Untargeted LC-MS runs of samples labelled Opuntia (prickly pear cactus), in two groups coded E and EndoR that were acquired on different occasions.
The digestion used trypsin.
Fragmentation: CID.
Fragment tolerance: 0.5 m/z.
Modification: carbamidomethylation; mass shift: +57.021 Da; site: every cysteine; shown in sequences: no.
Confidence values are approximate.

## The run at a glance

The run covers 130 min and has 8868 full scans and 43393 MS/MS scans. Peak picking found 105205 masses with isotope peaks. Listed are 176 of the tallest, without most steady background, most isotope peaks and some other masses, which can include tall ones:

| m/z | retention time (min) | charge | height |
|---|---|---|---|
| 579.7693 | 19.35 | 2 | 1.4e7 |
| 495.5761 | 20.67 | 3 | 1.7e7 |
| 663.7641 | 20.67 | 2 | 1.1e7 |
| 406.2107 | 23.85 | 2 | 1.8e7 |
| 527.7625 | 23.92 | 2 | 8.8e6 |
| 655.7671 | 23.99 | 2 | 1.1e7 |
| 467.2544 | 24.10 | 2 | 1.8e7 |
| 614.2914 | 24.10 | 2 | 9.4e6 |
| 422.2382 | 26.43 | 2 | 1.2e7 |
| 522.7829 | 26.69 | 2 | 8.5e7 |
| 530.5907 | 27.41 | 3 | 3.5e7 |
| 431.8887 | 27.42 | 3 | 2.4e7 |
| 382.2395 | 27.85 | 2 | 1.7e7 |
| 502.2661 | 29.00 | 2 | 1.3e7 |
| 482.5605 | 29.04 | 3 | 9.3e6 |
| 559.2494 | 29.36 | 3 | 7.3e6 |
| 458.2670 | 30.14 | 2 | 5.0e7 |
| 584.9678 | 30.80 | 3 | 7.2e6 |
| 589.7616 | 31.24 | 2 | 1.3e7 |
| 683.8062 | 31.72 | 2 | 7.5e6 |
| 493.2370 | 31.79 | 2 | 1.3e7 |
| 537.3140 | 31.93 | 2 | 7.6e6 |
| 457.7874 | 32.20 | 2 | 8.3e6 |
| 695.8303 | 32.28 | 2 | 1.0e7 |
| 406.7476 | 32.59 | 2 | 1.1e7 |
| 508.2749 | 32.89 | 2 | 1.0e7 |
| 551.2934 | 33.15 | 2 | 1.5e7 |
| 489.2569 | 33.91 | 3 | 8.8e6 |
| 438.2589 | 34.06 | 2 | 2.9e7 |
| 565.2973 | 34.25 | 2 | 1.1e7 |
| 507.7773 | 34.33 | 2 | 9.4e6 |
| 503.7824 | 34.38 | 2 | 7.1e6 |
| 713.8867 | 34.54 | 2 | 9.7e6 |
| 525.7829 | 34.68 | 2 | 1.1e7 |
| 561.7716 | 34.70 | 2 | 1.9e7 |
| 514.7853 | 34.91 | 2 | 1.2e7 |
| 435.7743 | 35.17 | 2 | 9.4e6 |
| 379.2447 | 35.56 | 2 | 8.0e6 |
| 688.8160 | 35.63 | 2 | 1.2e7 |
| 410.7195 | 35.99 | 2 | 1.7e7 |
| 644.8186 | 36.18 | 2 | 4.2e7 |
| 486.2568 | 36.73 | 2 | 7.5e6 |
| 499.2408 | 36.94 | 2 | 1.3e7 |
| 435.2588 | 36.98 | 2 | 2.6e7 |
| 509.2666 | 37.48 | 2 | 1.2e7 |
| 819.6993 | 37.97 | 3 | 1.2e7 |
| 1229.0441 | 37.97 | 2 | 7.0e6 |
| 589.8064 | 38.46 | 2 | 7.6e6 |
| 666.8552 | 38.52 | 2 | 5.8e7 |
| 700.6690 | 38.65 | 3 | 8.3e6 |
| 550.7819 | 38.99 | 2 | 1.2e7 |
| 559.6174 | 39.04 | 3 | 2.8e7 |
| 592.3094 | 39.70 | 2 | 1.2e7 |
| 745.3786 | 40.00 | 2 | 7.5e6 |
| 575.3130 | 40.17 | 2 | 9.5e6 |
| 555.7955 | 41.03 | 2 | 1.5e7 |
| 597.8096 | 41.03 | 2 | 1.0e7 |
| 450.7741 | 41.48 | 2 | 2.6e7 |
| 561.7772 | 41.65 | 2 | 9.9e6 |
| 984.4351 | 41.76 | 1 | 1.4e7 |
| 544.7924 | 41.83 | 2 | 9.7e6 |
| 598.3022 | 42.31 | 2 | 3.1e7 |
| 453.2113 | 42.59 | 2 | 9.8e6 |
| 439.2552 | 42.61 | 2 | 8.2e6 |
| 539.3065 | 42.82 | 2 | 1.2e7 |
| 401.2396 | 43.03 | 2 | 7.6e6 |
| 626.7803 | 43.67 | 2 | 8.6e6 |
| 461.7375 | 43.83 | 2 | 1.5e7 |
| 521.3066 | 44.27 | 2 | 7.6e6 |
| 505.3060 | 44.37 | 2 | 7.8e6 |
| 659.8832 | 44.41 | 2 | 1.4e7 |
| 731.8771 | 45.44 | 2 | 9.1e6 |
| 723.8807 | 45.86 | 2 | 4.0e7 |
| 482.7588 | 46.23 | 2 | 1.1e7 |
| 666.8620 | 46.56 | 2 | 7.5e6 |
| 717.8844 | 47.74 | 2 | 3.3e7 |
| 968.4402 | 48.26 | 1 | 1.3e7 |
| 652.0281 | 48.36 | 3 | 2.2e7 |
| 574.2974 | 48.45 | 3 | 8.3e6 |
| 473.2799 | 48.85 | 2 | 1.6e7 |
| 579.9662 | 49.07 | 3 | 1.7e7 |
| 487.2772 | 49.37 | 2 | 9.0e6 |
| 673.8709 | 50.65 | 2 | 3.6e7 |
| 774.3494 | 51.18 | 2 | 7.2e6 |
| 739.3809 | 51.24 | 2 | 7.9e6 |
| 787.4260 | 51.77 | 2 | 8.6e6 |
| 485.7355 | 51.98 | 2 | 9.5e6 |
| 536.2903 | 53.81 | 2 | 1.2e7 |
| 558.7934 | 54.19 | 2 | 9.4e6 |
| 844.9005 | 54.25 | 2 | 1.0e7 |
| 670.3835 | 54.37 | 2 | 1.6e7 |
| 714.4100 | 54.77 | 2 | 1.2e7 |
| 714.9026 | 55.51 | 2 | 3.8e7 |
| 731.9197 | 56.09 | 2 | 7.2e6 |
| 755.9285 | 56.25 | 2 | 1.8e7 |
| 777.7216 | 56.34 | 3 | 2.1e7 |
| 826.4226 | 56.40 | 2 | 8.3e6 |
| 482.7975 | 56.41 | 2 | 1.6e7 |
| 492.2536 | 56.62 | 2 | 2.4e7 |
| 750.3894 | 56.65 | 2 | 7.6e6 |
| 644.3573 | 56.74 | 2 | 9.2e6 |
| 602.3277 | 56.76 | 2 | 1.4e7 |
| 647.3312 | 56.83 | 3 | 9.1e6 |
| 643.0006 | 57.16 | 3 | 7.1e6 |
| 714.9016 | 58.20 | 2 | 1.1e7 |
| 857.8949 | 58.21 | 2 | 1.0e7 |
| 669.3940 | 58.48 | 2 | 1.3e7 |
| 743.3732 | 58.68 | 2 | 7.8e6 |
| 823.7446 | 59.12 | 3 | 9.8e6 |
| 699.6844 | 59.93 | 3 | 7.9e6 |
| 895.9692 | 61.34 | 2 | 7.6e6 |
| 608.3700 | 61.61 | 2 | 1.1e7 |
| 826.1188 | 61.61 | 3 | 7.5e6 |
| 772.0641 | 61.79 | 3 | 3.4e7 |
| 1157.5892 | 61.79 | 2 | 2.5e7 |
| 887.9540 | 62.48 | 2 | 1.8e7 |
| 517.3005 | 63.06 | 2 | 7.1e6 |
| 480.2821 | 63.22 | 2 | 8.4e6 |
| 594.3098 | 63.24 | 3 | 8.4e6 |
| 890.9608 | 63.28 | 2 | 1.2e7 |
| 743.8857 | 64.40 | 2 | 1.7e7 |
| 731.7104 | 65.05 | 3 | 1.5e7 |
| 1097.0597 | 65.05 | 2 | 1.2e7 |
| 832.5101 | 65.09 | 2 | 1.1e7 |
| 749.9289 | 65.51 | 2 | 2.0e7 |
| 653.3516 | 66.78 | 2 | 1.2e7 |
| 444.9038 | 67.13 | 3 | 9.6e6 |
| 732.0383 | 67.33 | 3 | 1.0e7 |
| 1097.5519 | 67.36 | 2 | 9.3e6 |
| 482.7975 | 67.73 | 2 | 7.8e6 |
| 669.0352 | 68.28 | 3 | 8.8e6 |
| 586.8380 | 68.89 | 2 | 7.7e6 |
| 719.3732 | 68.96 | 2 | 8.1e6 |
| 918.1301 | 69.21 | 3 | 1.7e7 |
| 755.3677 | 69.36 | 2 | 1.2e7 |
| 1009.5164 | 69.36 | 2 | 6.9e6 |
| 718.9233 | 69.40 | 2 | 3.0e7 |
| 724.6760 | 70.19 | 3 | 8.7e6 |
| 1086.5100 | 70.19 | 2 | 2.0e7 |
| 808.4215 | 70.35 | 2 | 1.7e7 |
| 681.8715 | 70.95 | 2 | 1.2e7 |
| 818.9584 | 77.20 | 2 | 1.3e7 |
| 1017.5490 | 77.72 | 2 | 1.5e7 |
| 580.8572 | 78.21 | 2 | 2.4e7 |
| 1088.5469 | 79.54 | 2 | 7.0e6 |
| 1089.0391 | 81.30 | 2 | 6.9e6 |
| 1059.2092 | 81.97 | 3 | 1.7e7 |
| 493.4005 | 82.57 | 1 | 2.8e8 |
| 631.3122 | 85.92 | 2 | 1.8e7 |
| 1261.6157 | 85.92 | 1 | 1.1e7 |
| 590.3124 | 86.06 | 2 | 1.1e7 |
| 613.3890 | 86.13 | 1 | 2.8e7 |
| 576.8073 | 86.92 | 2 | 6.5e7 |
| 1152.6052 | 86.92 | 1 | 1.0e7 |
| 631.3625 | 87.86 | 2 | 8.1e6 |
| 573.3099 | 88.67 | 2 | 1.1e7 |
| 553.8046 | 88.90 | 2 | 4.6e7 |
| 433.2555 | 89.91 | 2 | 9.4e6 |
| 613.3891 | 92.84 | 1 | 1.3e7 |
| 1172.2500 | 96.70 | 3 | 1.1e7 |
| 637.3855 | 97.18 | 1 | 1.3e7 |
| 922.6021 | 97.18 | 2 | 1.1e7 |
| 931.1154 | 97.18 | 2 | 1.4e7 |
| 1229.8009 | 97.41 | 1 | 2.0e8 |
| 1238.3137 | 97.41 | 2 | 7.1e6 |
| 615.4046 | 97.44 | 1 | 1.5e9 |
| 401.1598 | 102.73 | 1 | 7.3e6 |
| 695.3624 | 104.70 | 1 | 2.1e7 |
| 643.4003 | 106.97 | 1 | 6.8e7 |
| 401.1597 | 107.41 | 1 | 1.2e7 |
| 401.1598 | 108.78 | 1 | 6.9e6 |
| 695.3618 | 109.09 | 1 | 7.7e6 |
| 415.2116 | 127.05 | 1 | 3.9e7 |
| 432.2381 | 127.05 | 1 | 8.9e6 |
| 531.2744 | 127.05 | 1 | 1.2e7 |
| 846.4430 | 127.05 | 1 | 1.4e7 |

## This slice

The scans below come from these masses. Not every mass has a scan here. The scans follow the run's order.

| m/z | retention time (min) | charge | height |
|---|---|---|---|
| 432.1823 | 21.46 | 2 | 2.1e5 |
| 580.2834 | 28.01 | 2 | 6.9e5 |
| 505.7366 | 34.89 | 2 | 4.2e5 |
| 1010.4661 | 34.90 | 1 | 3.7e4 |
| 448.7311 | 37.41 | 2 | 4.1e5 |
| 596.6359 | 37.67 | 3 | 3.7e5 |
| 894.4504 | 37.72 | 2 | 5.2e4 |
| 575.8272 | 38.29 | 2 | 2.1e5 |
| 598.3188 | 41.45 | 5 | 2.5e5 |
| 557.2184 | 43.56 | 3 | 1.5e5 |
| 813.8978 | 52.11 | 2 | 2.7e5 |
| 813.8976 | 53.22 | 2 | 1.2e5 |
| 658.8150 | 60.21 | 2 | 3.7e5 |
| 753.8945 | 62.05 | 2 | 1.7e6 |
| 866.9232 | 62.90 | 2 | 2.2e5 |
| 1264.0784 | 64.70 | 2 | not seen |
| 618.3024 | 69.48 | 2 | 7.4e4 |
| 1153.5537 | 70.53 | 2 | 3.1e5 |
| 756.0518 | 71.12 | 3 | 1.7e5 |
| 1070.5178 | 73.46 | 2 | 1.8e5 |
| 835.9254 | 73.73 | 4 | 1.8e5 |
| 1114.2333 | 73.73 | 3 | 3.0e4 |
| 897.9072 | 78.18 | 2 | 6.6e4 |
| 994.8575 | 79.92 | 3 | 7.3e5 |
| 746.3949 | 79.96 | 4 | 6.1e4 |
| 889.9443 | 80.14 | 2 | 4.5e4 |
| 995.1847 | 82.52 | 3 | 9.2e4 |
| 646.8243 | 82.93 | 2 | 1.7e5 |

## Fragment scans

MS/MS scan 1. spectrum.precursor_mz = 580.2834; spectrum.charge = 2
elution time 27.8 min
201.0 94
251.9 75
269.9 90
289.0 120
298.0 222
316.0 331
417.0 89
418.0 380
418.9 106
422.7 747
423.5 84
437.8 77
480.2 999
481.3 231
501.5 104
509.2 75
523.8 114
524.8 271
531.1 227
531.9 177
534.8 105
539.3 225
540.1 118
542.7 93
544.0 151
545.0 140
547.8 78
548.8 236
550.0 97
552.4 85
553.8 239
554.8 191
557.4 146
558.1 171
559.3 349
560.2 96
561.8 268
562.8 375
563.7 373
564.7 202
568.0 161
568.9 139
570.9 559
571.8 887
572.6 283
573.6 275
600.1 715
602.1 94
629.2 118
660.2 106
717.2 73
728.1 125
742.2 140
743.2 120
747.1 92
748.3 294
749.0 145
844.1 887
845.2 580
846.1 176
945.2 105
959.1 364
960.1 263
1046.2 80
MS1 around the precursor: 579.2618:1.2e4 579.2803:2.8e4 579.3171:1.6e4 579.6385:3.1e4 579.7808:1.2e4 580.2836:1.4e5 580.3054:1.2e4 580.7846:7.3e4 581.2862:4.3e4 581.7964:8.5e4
Interpreted peaks: 201.0 b2 | 289.0 y2 | 298.0 b3-H2O | 316.0 b3 | 418.0 y3 | 418.9 y3 isotope | 422.7 y7 2+ | 480.2 y8 2+ | 523.8 y9 2+ | 531.1 y4 | 570.9 precursor-H2O 2+ | 629.2 b6 | 660.2 y5 | 742.2 b7 | 747.1 y6 | 844.1 y7 | 845.2 y7 isotope | 959.1 y8 | 960.1 y8 isotope | 1046.2 y9
Ranked matches:
* LSDPSEIENR [99%]

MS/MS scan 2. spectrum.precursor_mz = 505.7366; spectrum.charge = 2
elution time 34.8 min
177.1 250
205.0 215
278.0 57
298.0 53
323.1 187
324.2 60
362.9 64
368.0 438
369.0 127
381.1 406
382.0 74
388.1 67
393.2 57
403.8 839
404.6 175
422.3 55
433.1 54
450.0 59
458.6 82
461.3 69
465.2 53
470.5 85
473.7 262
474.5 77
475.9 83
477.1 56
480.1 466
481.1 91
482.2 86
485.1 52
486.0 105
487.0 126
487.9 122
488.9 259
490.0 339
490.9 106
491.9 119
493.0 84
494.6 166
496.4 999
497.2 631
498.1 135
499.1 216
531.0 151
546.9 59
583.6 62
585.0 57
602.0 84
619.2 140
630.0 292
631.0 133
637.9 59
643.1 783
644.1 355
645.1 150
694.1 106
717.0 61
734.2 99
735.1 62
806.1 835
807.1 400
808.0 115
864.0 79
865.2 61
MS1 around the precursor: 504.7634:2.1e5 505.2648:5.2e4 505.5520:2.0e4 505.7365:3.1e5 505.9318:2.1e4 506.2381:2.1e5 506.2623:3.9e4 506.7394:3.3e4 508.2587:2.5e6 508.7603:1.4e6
Interpreted peaks: 177.1 a2 | 205.0 b2 | 368.0 b3 | 369.0 b3 isotope | 381.1 y3 | 382.0 y3 isotope | 403.8 y6 2+ | 480.1 y4 | 481.1 y4 isotope | 496.4 precursor-H2O 2+ | 531.0 b4 | 630.0 b5 | 631.0 b5 isotope | 643.1 y5 | 644.1 y5 isotope | 806.1 y6 | 807.1 y6 isotope
Ranked matches:
* GFYYVSM[Oxidation]K [99%]

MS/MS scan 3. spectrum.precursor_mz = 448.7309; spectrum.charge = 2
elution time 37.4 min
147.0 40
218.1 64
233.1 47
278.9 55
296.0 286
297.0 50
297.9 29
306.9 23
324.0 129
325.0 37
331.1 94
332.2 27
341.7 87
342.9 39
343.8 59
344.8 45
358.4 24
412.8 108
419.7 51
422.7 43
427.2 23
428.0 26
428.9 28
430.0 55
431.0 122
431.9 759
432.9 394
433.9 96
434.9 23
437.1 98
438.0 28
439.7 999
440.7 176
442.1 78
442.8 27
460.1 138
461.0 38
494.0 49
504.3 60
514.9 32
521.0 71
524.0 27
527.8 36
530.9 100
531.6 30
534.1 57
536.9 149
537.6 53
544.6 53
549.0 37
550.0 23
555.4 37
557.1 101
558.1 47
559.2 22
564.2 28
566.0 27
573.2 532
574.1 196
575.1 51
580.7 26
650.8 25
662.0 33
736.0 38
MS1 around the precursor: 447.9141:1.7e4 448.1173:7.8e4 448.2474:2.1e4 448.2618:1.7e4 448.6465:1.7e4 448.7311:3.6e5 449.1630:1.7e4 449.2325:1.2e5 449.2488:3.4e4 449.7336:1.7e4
Interpreted peaks: 147.0 y1 | 218.1 y2 | 296.0 a2 | 324.0 b2 | 331.1 y3 | 437.1 b3 | 438.0 b3 isotope | 439.7 precursor-H2O 2+ | 460.1 y4 | 461.0 y4 isotope | 573.2 y5 | 574.1 y5 isotope
Ranked matches:
* CYLELAK [45%]
* CYIELAK [45%]
Leucine and isoleucine cannot be told apart here.

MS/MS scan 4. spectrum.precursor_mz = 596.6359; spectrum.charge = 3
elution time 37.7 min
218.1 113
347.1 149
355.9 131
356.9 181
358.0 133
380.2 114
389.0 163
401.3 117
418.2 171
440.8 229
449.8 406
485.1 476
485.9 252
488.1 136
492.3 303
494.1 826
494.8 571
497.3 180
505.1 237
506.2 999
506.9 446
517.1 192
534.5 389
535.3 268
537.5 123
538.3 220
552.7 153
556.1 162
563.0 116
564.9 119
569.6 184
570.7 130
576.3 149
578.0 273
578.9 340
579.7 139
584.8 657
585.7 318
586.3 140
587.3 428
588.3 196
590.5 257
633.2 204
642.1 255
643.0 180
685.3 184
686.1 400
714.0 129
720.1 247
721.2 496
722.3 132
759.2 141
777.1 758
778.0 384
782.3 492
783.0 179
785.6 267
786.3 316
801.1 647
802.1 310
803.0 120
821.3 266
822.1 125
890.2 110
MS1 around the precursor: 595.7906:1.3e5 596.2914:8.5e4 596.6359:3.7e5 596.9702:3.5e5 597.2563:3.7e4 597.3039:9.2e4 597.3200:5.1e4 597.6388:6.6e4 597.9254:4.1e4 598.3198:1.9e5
Interpreted peaks: 218.1 y2 | 347.1 y3 | 389.0 b4-H2O or y8 2+ | 401.3 b8 2+ | 418.2 y4 | 449.8 b9 2+ | 488.1 y5-NH3 | 494.8 y10 2+ | 505.1 y5 | 506.2 b10 2+ | 534.5 b11 2+ | 590.5 precursor-H2O 3+ | 633.2 y6 | 642.1 b13 2+ | 686.1 b14 2+ | 714.0 b7 | 720.1 y7 | 721.2 b15 2+ | 759.2 y8-H2O | 777.1 y8 | 778.0 y8 isotope | 786.3 b16 2+ | 801.1 b8 | 802.1 b8 isotope | 821.3 b17 2+ | 890.2 y9
Ranked matches:
* GVHLSGYSPLGSQSAEAK [99%]

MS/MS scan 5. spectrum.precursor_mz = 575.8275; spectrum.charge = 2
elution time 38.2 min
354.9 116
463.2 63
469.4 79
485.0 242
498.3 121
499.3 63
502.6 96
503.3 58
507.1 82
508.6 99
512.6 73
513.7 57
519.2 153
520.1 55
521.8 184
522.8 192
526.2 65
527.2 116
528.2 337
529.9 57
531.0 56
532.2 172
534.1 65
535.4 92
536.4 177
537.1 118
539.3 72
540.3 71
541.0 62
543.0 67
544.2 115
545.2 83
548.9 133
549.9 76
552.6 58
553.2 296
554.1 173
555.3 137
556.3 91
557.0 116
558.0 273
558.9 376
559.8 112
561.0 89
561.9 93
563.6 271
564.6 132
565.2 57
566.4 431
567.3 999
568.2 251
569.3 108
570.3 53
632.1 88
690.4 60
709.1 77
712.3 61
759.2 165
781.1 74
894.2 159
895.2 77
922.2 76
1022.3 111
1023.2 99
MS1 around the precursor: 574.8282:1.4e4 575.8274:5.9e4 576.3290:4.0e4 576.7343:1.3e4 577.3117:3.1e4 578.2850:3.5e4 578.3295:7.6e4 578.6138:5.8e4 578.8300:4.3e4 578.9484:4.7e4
Interpreted peaks: 519.2 y5 | 520.1 y5 isotope | 567.3 precursor-H2O 2+
Ranked matches:
* KQLFDALTSK [95%]

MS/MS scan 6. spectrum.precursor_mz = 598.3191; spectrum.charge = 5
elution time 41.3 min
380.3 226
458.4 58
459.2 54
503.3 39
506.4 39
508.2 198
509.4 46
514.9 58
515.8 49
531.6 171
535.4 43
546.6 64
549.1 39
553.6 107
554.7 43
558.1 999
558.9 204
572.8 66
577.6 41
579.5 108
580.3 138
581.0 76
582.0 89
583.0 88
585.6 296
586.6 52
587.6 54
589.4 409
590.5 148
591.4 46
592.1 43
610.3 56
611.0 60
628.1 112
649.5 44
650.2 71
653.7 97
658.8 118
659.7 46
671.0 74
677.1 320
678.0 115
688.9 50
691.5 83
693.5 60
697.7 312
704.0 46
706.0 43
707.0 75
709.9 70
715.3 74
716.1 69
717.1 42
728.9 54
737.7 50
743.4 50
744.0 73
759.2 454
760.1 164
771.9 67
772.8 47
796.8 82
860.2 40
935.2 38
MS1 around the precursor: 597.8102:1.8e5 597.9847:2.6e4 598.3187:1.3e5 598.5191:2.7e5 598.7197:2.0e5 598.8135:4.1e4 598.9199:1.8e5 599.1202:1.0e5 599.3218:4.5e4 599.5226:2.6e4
Interpreted peaks: 380.3 y7 2+ | 558.1 y15 3+ or b15 3+ | 628.1 b17 3+ | 653.7 y18 3+ | 658.8 b12 2+ | 677.1 b18 3+ | 691.5 y19 3+ | 759.2 y7 | 760.1 y7 isotope
Ranked matches:
* SLNDHHVLLEGTLLKPNM[Oxidation]VTPGSENKK [99%]

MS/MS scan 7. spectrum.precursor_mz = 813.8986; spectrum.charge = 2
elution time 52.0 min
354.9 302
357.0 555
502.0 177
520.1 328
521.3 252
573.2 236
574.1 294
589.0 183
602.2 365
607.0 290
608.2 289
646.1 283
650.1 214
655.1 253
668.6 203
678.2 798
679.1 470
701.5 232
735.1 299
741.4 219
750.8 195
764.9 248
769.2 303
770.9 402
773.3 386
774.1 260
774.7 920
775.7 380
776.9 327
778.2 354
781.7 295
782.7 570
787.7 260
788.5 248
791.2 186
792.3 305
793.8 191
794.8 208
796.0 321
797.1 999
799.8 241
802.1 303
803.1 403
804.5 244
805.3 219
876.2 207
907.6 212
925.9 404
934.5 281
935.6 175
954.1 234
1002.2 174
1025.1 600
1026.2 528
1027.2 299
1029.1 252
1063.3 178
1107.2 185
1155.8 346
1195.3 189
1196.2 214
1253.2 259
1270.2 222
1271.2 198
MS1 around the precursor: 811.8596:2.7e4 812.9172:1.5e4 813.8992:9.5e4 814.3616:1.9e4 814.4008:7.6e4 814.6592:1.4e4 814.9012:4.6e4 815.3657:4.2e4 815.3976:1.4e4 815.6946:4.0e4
Interpreted peaks: 357.0 y3 | 520.1 y4 | 574.1 a6 | 602.2 b6 | 607.0 y5 | 655.1 b7-H2O | 678.2 y6 | 1025.1 y9
Ranked matches:
* TGICGIAM[Oxidation]EASYPIK [99%]

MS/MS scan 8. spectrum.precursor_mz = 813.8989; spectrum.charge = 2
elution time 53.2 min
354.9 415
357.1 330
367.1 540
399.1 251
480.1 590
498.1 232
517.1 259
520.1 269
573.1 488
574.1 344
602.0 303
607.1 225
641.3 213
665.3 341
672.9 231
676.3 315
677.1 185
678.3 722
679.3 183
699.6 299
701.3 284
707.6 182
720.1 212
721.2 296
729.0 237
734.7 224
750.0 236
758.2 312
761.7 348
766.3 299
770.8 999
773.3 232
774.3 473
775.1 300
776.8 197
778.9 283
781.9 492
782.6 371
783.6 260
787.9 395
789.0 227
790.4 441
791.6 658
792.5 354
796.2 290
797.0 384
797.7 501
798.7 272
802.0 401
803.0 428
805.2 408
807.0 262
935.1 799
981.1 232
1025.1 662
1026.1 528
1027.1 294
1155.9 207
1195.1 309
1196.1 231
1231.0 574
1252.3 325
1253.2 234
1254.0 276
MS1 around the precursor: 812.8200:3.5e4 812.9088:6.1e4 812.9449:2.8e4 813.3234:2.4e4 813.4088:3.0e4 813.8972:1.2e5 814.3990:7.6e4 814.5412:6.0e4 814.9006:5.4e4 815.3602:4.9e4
Same precursor as scan 7. The peaks in common include scan 7's y3, y4, y5 and y6.
Interpreted peaks: 357.1 y3 | 520.1 y4 | 607.1 y5 | 678.3 y6 | 679.3 y6 isotope | 805.2 precursor-H2O 2+
Ranked matches:
* TGICGIAM[Oxidation]EASYPIK [99%]

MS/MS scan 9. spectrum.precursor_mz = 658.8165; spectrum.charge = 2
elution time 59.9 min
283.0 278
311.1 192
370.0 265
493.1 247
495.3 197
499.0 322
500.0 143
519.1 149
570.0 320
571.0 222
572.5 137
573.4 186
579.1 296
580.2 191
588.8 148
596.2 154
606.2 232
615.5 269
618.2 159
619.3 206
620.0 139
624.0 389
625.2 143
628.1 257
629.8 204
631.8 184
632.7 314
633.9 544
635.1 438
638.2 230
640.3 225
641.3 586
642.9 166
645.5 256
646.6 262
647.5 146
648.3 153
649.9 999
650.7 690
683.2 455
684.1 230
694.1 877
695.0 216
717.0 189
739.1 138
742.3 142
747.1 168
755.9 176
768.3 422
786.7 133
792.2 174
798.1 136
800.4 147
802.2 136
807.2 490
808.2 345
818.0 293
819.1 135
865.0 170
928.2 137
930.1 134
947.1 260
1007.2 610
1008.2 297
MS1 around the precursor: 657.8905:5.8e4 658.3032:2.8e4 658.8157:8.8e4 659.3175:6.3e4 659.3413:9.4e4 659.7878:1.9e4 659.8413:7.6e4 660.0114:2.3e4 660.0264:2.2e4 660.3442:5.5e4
Interpreted peaks: 370.0 b3 | 499.0 b4 | 500.0 b4 isotope | 519.1 y4 | 570.0 b5 | 633.9 y5 | 649.9 precursor-H2O 2+ | 683.2 b6 | 684.1 b6 isotope | 747.1 y6 | 798.1 b7 | 818.0 y7 | 819.1 y7 isotope | 947.1 y8
Ranked matches:
* [Formyl]-ELVEAIDEENK [90%]

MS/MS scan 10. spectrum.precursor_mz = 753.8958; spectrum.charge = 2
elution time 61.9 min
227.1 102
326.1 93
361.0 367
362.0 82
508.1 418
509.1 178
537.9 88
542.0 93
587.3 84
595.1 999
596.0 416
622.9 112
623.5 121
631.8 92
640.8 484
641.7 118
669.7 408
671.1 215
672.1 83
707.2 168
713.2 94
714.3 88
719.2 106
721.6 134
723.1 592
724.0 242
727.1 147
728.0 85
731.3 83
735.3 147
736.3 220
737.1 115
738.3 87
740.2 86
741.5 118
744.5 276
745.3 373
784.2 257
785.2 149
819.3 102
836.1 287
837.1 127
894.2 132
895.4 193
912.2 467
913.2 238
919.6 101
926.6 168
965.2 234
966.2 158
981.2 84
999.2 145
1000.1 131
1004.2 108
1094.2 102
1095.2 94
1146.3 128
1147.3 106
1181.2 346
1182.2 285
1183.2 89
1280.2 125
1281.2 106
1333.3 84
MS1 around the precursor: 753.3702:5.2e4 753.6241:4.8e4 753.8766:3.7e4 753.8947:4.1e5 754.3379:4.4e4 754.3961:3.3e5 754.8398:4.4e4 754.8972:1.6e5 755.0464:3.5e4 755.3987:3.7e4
Interpreted peaks: 326.1 b3 | 361.0 y3 | 362.0 y3 isotope | 508.1 y4 | 509.1 y4 isotope | 542.0 b5 | 595.1 y5 | 596.0 y5 isotope | 640.8 y11 2+ | 671.1 b6 | 672.1 b6 isotope | 723.1 y6 | 724.0 y6 isotope | 744.5 precursor-H2O 2+ | 784.2 b7 | 785.2 b7 isotope | 836.1 y7 | 837.1 y7 isotope | 894.2 b8-H2O | 912.2 b8 | 913.2 b8 isotope | 965.2 y8 | 966.2 y8 isotope | 999.2 b9 | 1094.2 y9 | 1146.3 b10 | 1147.3 b10 isotope | 1181.2 y10 | 1182.2 y10 isotope | 1280.2 y11 | 1281.2 y11 isotope
Ranked matches:
* LLVSEELQSFGER [99%]

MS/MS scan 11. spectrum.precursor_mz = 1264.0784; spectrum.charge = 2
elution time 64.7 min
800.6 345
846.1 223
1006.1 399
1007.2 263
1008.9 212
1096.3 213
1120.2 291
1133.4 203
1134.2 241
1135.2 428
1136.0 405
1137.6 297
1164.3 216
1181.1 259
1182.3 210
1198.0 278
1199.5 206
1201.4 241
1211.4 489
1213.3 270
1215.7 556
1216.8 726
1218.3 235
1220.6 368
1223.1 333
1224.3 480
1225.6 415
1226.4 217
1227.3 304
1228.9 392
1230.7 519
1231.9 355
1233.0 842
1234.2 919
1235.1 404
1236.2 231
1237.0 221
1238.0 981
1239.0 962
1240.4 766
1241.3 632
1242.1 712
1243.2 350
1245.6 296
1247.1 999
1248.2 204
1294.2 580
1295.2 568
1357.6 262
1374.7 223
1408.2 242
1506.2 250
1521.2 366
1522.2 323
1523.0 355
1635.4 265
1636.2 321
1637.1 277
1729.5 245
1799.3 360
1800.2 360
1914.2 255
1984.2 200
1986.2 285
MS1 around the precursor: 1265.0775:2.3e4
Interpreted peaks: 846.1 y7 | 1006.1 y8 or b10 | 1120.2 b11 | 1134.2 y9 | 1135.2 y19 2+ | 1220.6 y21 2+ | 1294.2 y10 | 1295.2 y10 isotope | 1521.2 y12 | 1522.2 y12 isotope | 1635.4 y13 | 1636.2 y13 isotope
Ranked matches:
* SGLLTAADYNNLCQCENLDDIK [99%]

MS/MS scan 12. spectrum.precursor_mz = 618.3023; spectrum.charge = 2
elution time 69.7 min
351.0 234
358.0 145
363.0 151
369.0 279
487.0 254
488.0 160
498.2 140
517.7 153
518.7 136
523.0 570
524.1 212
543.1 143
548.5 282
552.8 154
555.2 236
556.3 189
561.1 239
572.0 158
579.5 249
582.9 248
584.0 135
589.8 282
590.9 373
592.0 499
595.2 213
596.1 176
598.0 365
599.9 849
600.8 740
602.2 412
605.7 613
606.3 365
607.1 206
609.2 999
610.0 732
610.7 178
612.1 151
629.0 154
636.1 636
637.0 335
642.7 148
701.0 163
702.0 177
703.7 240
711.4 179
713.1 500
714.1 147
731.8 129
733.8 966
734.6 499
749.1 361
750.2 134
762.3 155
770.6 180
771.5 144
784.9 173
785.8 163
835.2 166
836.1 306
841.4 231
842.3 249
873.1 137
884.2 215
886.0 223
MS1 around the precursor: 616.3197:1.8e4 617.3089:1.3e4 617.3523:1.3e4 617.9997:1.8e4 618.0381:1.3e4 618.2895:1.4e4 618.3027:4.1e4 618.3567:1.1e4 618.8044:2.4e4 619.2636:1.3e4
Interpreted peaks: 358.0 b3 | 363.0 y3 | 487.0 b4 | 523.0 y4 | 524.1 y4 isotope | 609.2 precursor-H2O 2+ | 636.1 y5 | 637.0 y5 isotope | 713.1 b6 | 714.1 b6 isotope | 749.1 y6 | 750.2 y6 isotope
Ranked matches:
* [Gln->pyro-Glu]-QFVEIICSEK [90%]

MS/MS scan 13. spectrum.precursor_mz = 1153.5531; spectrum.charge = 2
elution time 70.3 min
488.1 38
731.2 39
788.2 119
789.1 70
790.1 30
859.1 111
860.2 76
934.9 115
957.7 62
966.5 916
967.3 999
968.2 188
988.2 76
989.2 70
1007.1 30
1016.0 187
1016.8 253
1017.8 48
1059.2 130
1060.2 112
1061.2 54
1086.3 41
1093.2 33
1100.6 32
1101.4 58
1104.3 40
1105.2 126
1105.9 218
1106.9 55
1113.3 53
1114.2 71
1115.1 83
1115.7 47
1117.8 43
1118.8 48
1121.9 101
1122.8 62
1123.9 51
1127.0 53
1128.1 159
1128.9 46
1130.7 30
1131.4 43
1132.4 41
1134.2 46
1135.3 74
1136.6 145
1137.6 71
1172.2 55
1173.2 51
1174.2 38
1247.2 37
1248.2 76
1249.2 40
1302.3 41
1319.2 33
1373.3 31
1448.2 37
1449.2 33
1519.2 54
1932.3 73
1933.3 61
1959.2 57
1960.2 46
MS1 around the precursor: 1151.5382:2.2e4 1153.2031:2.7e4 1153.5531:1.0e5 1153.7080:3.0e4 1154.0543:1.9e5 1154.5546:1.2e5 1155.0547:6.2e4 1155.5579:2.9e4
Interpreted peaks: 488.1 y4 | 731.2 y7 | 788.2 y8 | 789.1 y8 isotope | 859.1 y9 | 860.2 y9 isotope | 966.5 y19 2+ | 1016.0 y20 2+ | 1059.2 y11 | 1134.2 b10 | 1247.2 b11
Ranked matches:
* FQVPGEM[Oxidation]EAEIAEAGGADSLLR [90%]

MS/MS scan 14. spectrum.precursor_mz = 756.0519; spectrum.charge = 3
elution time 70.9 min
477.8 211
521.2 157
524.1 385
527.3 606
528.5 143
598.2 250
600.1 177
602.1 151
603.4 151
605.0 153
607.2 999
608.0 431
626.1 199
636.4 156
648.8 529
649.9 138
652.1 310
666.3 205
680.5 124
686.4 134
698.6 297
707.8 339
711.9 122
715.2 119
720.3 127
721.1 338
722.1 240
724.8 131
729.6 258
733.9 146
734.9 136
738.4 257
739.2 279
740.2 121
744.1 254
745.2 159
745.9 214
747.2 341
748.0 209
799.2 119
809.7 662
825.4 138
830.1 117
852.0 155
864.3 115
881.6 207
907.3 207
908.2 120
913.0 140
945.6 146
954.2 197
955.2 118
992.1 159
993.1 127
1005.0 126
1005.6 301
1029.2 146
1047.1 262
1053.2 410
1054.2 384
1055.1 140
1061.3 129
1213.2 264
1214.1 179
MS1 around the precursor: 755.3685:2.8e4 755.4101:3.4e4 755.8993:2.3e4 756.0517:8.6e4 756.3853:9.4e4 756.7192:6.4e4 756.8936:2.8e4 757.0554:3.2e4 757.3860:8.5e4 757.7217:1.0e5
Interpreted peaks: 527.3 b10 2+ | 598.2 b6 or y10-H2O 2+ | 607.2 y10 2+ | 626.1 b12 2+ | 707.8 b13 2+ | 721.1 y12 2+ | 852.0 y7 | 945.6 b17 2+ | 954.2 b9 | 955.2 b9 isotope | 1053.2 b10 | 1213.2 y10 | 1214.1 y10 isotope
Ranked matches:
* KGPAPFNLEVPTYSFLEDNK [99%]

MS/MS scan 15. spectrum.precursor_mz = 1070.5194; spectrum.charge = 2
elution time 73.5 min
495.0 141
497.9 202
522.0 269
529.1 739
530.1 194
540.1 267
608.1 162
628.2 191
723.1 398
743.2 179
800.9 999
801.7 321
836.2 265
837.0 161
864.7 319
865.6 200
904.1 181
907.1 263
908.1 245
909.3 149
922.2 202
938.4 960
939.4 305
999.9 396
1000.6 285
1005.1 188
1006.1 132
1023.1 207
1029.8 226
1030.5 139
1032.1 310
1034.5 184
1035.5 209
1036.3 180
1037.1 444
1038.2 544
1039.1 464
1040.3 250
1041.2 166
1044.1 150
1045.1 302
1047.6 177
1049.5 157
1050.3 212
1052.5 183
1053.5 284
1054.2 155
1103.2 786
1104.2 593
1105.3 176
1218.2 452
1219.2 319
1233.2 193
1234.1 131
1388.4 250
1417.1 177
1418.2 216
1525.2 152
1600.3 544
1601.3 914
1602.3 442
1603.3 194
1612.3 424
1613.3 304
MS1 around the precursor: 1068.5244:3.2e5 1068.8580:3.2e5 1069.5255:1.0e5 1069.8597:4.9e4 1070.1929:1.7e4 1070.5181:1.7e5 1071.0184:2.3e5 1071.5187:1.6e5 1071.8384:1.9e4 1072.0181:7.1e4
Interpreted peaks: 495.0 y5 | 522.0 b5-H2O | 540.1 b5 | 608.1 y6 | 723.1 y7 | 800.9 y16 2+ | 836.2 y8 | 837.0 y8 isotope | 864.7 y18 2+ | 904.1 b9-H2O | 907.1 y9 | 922.2 b9 | 938.4 y19 2+ | 1037.1 b10 | 1103.2 y11 | 1104.2 y11 isotope | 1218.2 y12 | 1219.2 y12 isotope | 1233.2 b12 | 1234.1 b12 isotope | 1388.4 y14
Ranked matches:
* TYFGAPDGLDPVALDLGSM[Oxidation]GK [99%]

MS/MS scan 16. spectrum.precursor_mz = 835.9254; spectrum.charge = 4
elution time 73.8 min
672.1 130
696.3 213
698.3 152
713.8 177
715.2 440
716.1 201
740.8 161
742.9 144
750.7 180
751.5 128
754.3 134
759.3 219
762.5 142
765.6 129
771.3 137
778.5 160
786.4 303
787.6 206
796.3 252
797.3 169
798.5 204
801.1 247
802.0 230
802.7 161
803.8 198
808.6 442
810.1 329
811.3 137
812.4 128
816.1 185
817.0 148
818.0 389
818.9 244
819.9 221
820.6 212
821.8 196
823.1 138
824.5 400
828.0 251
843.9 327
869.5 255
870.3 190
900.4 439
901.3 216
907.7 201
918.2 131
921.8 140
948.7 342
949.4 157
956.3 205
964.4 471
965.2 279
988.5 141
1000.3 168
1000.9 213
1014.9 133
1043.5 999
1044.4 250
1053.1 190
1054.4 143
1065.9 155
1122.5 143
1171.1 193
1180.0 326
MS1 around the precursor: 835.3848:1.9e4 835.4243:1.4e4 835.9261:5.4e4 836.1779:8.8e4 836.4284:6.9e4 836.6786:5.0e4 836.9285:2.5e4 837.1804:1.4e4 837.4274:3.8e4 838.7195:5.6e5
Interpreted peaks: 672.1 b13 2+ | 786.4 y14 2+ | 798.5 b7 | 808.6 b24 3+ | 828.0 b16 2+ | 843.9 y15 2+ | 869.5 b8 | 900.4 y16 2+ | 964.4 y17 2+ | 1000.3 y18 2+ | 1043.5 y19 2+ | 1180.0 y22 2+
Ranked matches:
* KIEELNAAIDSASAQLDAAGGQLRPPYEHLY [90%]

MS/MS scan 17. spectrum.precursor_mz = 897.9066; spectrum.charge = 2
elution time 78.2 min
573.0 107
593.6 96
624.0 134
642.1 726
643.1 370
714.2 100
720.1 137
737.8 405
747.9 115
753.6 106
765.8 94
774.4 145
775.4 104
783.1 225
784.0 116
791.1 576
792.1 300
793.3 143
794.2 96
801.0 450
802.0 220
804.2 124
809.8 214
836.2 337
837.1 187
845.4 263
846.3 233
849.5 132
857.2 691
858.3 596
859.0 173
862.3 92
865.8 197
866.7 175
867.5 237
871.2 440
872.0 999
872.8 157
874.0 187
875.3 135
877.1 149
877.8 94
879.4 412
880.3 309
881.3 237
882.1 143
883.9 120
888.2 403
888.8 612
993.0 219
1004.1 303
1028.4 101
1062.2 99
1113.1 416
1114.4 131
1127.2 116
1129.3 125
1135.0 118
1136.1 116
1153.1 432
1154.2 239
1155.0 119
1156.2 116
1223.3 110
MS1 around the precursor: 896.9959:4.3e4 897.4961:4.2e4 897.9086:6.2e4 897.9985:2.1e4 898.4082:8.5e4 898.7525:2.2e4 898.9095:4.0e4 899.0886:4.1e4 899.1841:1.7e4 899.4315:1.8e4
Interpreted peaks: 573.0 b5 | 624.0 y7-H2O | 642.1 y7 | 643.1 y7 isotope | 720.1 b6 | 791.1 b7 | 792.1 b7 isotope | 888.8 precursor-H2O 2+ | 993.0 b9 | 1004.1 y10 | 1153.1 b10 | 1154.2 b10 isotope
Ranked matches:
* DILACFADSCPPGTLAS [90%]

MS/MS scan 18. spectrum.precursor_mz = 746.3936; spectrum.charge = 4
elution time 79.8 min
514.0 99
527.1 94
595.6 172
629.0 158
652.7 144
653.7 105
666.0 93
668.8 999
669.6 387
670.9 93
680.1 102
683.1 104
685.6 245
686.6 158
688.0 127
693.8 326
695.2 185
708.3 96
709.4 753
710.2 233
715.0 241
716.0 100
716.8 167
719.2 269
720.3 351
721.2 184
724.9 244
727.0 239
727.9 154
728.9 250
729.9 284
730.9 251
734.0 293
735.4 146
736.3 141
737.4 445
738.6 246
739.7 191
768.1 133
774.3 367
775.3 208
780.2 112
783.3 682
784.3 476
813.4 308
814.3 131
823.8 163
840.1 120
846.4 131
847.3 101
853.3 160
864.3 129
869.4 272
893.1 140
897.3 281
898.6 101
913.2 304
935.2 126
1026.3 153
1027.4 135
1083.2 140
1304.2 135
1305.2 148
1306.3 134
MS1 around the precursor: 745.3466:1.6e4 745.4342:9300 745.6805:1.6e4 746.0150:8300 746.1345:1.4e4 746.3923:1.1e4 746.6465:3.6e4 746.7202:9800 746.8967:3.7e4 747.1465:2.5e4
Interpreted peaks: 527.1 b5 | 668.8 y13 2+ | 719.2 y14 2+ | 727.0 y6 | 783.3 y16 2+ | 823.8 b16 2+ | 897.3 y18 2+ | 913.2 b9 | 1026.3 b10 | 1083.2 y10
Ranked matches:
* LNSLVSDLALYDIAGTPGVAADVSHINTR [90%]

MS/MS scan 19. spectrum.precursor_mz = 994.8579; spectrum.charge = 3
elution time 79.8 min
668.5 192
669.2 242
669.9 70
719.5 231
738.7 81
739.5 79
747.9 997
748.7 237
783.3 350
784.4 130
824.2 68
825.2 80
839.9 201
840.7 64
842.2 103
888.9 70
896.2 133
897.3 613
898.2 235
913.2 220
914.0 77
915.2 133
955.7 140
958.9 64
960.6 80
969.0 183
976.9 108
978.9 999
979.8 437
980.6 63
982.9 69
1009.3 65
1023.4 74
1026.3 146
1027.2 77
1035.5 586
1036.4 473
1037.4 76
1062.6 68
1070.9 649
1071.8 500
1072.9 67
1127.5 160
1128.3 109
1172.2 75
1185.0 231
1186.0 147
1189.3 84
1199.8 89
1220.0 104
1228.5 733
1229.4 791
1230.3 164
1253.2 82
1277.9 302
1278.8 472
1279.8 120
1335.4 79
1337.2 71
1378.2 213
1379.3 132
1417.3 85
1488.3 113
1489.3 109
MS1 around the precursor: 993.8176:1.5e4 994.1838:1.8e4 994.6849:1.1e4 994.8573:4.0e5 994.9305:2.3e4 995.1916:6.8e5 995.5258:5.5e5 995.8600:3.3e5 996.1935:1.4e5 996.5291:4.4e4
Same neutral mass as scan 18, at another charge and at about the same time. Shared peaks include that scan's b16 2+, y14 2+, y16 2+ and y18 2+.
Interpreted peaks: 719.5 y14 2+ | 747.9 y15 2+ | 783.3 y16 2+ | 824.2 b16 2+ | 839.9 y17 2+ | 897.3 y18 2+ | 978.9 y19 2+ | 1035.5 y20 2+ | 1070.9 y21 2+ | 1127.5 y22 2+ | 1172.2 b24 2+ | 1185.0 y23 2+ | 1228.5 y24 2+ | 1277.9 y25 2+ | 1378.2 y27 2+
Ranked matches:
* LNSLVSDLALYDIAGTPGVAADVSHINTR [99%]

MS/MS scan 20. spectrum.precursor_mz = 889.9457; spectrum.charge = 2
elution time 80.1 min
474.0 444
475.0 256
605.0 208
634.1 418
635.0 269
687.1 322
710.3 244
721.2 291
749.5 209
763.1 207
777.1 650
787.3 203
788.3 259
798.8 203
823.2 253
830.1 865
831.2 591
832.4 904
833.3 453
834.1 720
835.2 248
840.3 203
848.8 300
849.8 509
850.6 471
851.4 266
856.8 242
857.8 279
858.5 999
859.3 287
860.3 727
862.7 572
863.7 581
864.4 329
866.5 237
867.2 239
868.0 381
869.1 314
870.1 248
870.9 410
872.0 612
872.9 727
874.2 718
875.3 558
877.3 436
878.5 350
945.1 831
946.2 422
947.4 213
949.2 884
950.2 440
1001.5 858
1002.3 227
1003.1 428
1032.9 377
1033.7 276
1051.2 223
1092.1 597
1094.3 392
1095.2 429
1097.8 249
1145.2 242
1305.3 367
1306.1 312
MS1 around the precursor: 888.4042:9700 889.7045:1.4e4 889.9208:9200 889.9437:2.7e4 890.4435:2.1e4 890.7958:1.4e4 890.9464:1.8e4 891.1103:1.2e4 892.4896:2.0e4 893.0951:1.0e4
Interpreted peaks: 474.0 y4 | 634.1 y5 | 687.1 b6 | 830.1 y7 | 831.2 y7 isotope | 834.1 b7 | 835.2 b7 isotope | 945.1 y8 | 946.2 y8 isotope | 949.2 b8 | 950.2 b8 isotope | 1092.1 y9 | 1145.2 b10 | 1305.3 b11 | 1306.1 b11 isotope
Ranked matches:
* ILIEAFFDPVCPDSR [99%]

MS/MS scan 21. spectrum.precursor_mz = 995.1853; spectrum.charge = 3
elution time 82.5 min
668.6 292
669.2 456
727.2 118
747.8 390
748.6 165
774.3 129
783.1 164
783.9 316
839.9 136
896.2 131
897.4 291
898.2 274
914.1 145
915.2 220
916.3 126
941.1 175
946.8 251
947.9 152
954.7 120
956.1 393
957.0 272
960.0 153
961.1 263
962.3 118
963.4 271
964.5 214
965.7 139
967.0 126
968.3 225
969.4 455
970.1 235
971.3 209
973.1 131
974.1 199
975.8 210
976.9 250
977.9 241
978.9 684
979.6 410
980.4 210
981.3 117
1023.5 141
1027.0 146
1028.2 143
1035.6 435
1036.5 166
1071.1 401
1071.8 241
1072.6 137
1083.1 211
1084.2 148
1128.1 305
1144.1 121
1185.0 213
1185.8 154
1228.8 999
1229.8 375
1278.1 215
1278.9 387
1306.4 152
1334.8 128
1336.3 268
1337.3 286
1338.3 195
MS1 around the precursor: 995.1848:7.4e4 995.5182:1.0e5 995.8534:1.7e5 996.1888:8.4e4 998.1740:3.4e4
Compared with scan 19, the neutral mass is about 0.98 Da heavier. Recurring here: scan 19's y15 2+, y17 2+, y19 2+, y20 2+, y21 2+, y23 2+, y24 2+ and y25 2+.
Interpreted peaks: 747.8 y15 2+ | 839.9 y17 2+ | 897.4 y18 2+ or b9-NH3 | 978.9 y19 2+ | 1035.6 y20 2+ | 1071.1 y21 2+ | 1185.0 y23 2+ | 1228.8 y24 2+ | 1278.1 y25 2+ | 1334.8 y26 2+
Ranked matches:
* LN[Deamidated]SLVSDLALYDIAGTPGVAADVSHINTR [85%]

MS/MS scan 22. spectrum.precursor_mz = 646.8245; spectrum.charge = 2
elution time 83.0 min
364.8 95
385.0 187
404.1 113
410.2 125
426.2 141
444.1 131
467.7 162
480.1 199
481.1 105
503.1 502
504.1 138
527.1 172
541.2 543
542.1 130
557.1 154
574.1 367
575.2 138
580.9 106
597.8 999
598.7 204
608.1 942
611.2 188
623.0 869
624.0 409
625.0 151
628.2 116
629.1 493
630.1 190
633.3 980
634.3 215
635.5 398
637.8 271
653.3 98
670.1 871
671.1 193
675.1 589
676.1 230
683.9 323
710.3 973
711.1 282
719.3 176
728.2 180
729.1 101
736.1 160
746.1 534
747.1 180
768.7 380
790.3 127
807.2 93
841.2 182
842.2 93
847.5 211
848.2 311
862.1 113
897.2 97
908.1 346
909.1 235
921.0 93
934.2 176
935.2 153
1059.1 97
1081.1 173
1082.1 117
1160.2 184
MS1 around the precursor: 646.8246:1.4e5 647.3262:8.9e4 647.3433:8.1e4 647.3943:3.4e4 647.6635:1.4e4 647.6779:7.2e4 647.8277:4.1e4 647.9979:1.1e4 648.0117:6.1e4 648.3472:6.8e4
Interpreted peaks: 385.0 b4 | 557.1 b6 | 623.0 y5 | 624.0 y5 isotope | 637.8 precursor-H2O 2+ | 670.1 b7 | 671.1 b7 isotope | 736.1 y6 | 807.2 y7 | 908.1 y8 | 909.1 y8 isotope | 1160.2 b11
Ranked matches:
* GDIVTAIM[Oxidation]ELTN [90%]

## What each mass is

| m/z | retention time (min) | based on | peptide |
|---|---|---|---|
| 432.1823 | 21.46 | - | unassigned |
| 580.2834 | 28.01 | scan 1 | LSDPSEIENR |
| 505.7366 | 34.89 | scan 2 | GFYYVSM[Oxidation]K |
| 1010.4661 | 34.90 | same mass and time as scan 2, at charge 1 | GFYYVSM[Oxidation]K |
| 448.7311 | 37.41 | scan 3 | CYLELAK (I or L uncertain) |
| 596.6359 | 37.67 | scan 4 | GVHLSGYSPLGSQSAEAK |
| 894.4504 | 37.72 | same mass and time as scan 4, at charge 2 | GVHLSGYSPLGSQSAEAK |
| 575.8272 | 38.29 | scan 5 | KQLFDALTSK |
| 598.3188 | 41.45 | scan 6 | SLNDHHVLLEGTLLKPNM[Oxidation]VTPGSENKK |
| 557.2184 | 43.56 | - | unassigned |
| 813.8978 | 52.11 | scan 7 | TGICGIAM[Oxidation]EASYPIK |
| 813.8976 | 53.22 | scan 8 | TGICGIAM[Oxidation]EASYPIK |
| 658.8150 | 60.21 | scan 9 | [Formyl]-ELVEAIDEENK |
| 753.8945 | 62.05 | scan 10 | LLVSEELQSFGER |
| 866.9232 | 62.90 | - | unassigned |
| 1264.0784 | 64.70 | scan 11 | SGLLTAADYNNLCQCENLDDIK |
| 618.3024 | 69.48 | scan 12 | [Gln->pyro-Glu]-QFVEIICSEK |
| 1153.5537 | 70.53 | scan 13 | FQVPGEM[Oxidation]EAEIAEAGGADSLLR |
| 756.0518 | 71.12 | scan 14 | KGPAPFNLEVPTYSFLEDNK |
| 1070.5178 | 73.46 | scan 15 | TYFGAPDGLDPVALDLGSM[Oxidation]GK |
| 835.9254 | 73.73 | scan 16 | KIEELNAAIDSASAQLDAAGGQLRPPYEHLY |
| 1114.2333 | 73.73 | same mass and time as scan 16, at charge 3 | KIEELNAAIDSASAQLDAAGGQLRPPYEHLY |
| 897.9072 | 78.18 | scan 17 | DILACFADSCPPGTLAS |
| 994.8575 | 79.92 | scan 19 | LNSLVSDLALYDIAGTPGVAADVSHINTR |
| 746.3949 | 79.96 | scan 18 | LNSLVSDLALYDIAGTPGVAADVSHINTR |
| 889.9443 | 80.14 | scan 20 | ILIEAFFDPVCPDSR |
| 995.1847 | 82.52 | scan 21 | LN[Deamidated]SLVSDLALYDIAGTPGVAADVSHINTR |
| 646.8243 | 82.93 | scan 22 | GDIVTAIM[Oxidation]ELTN |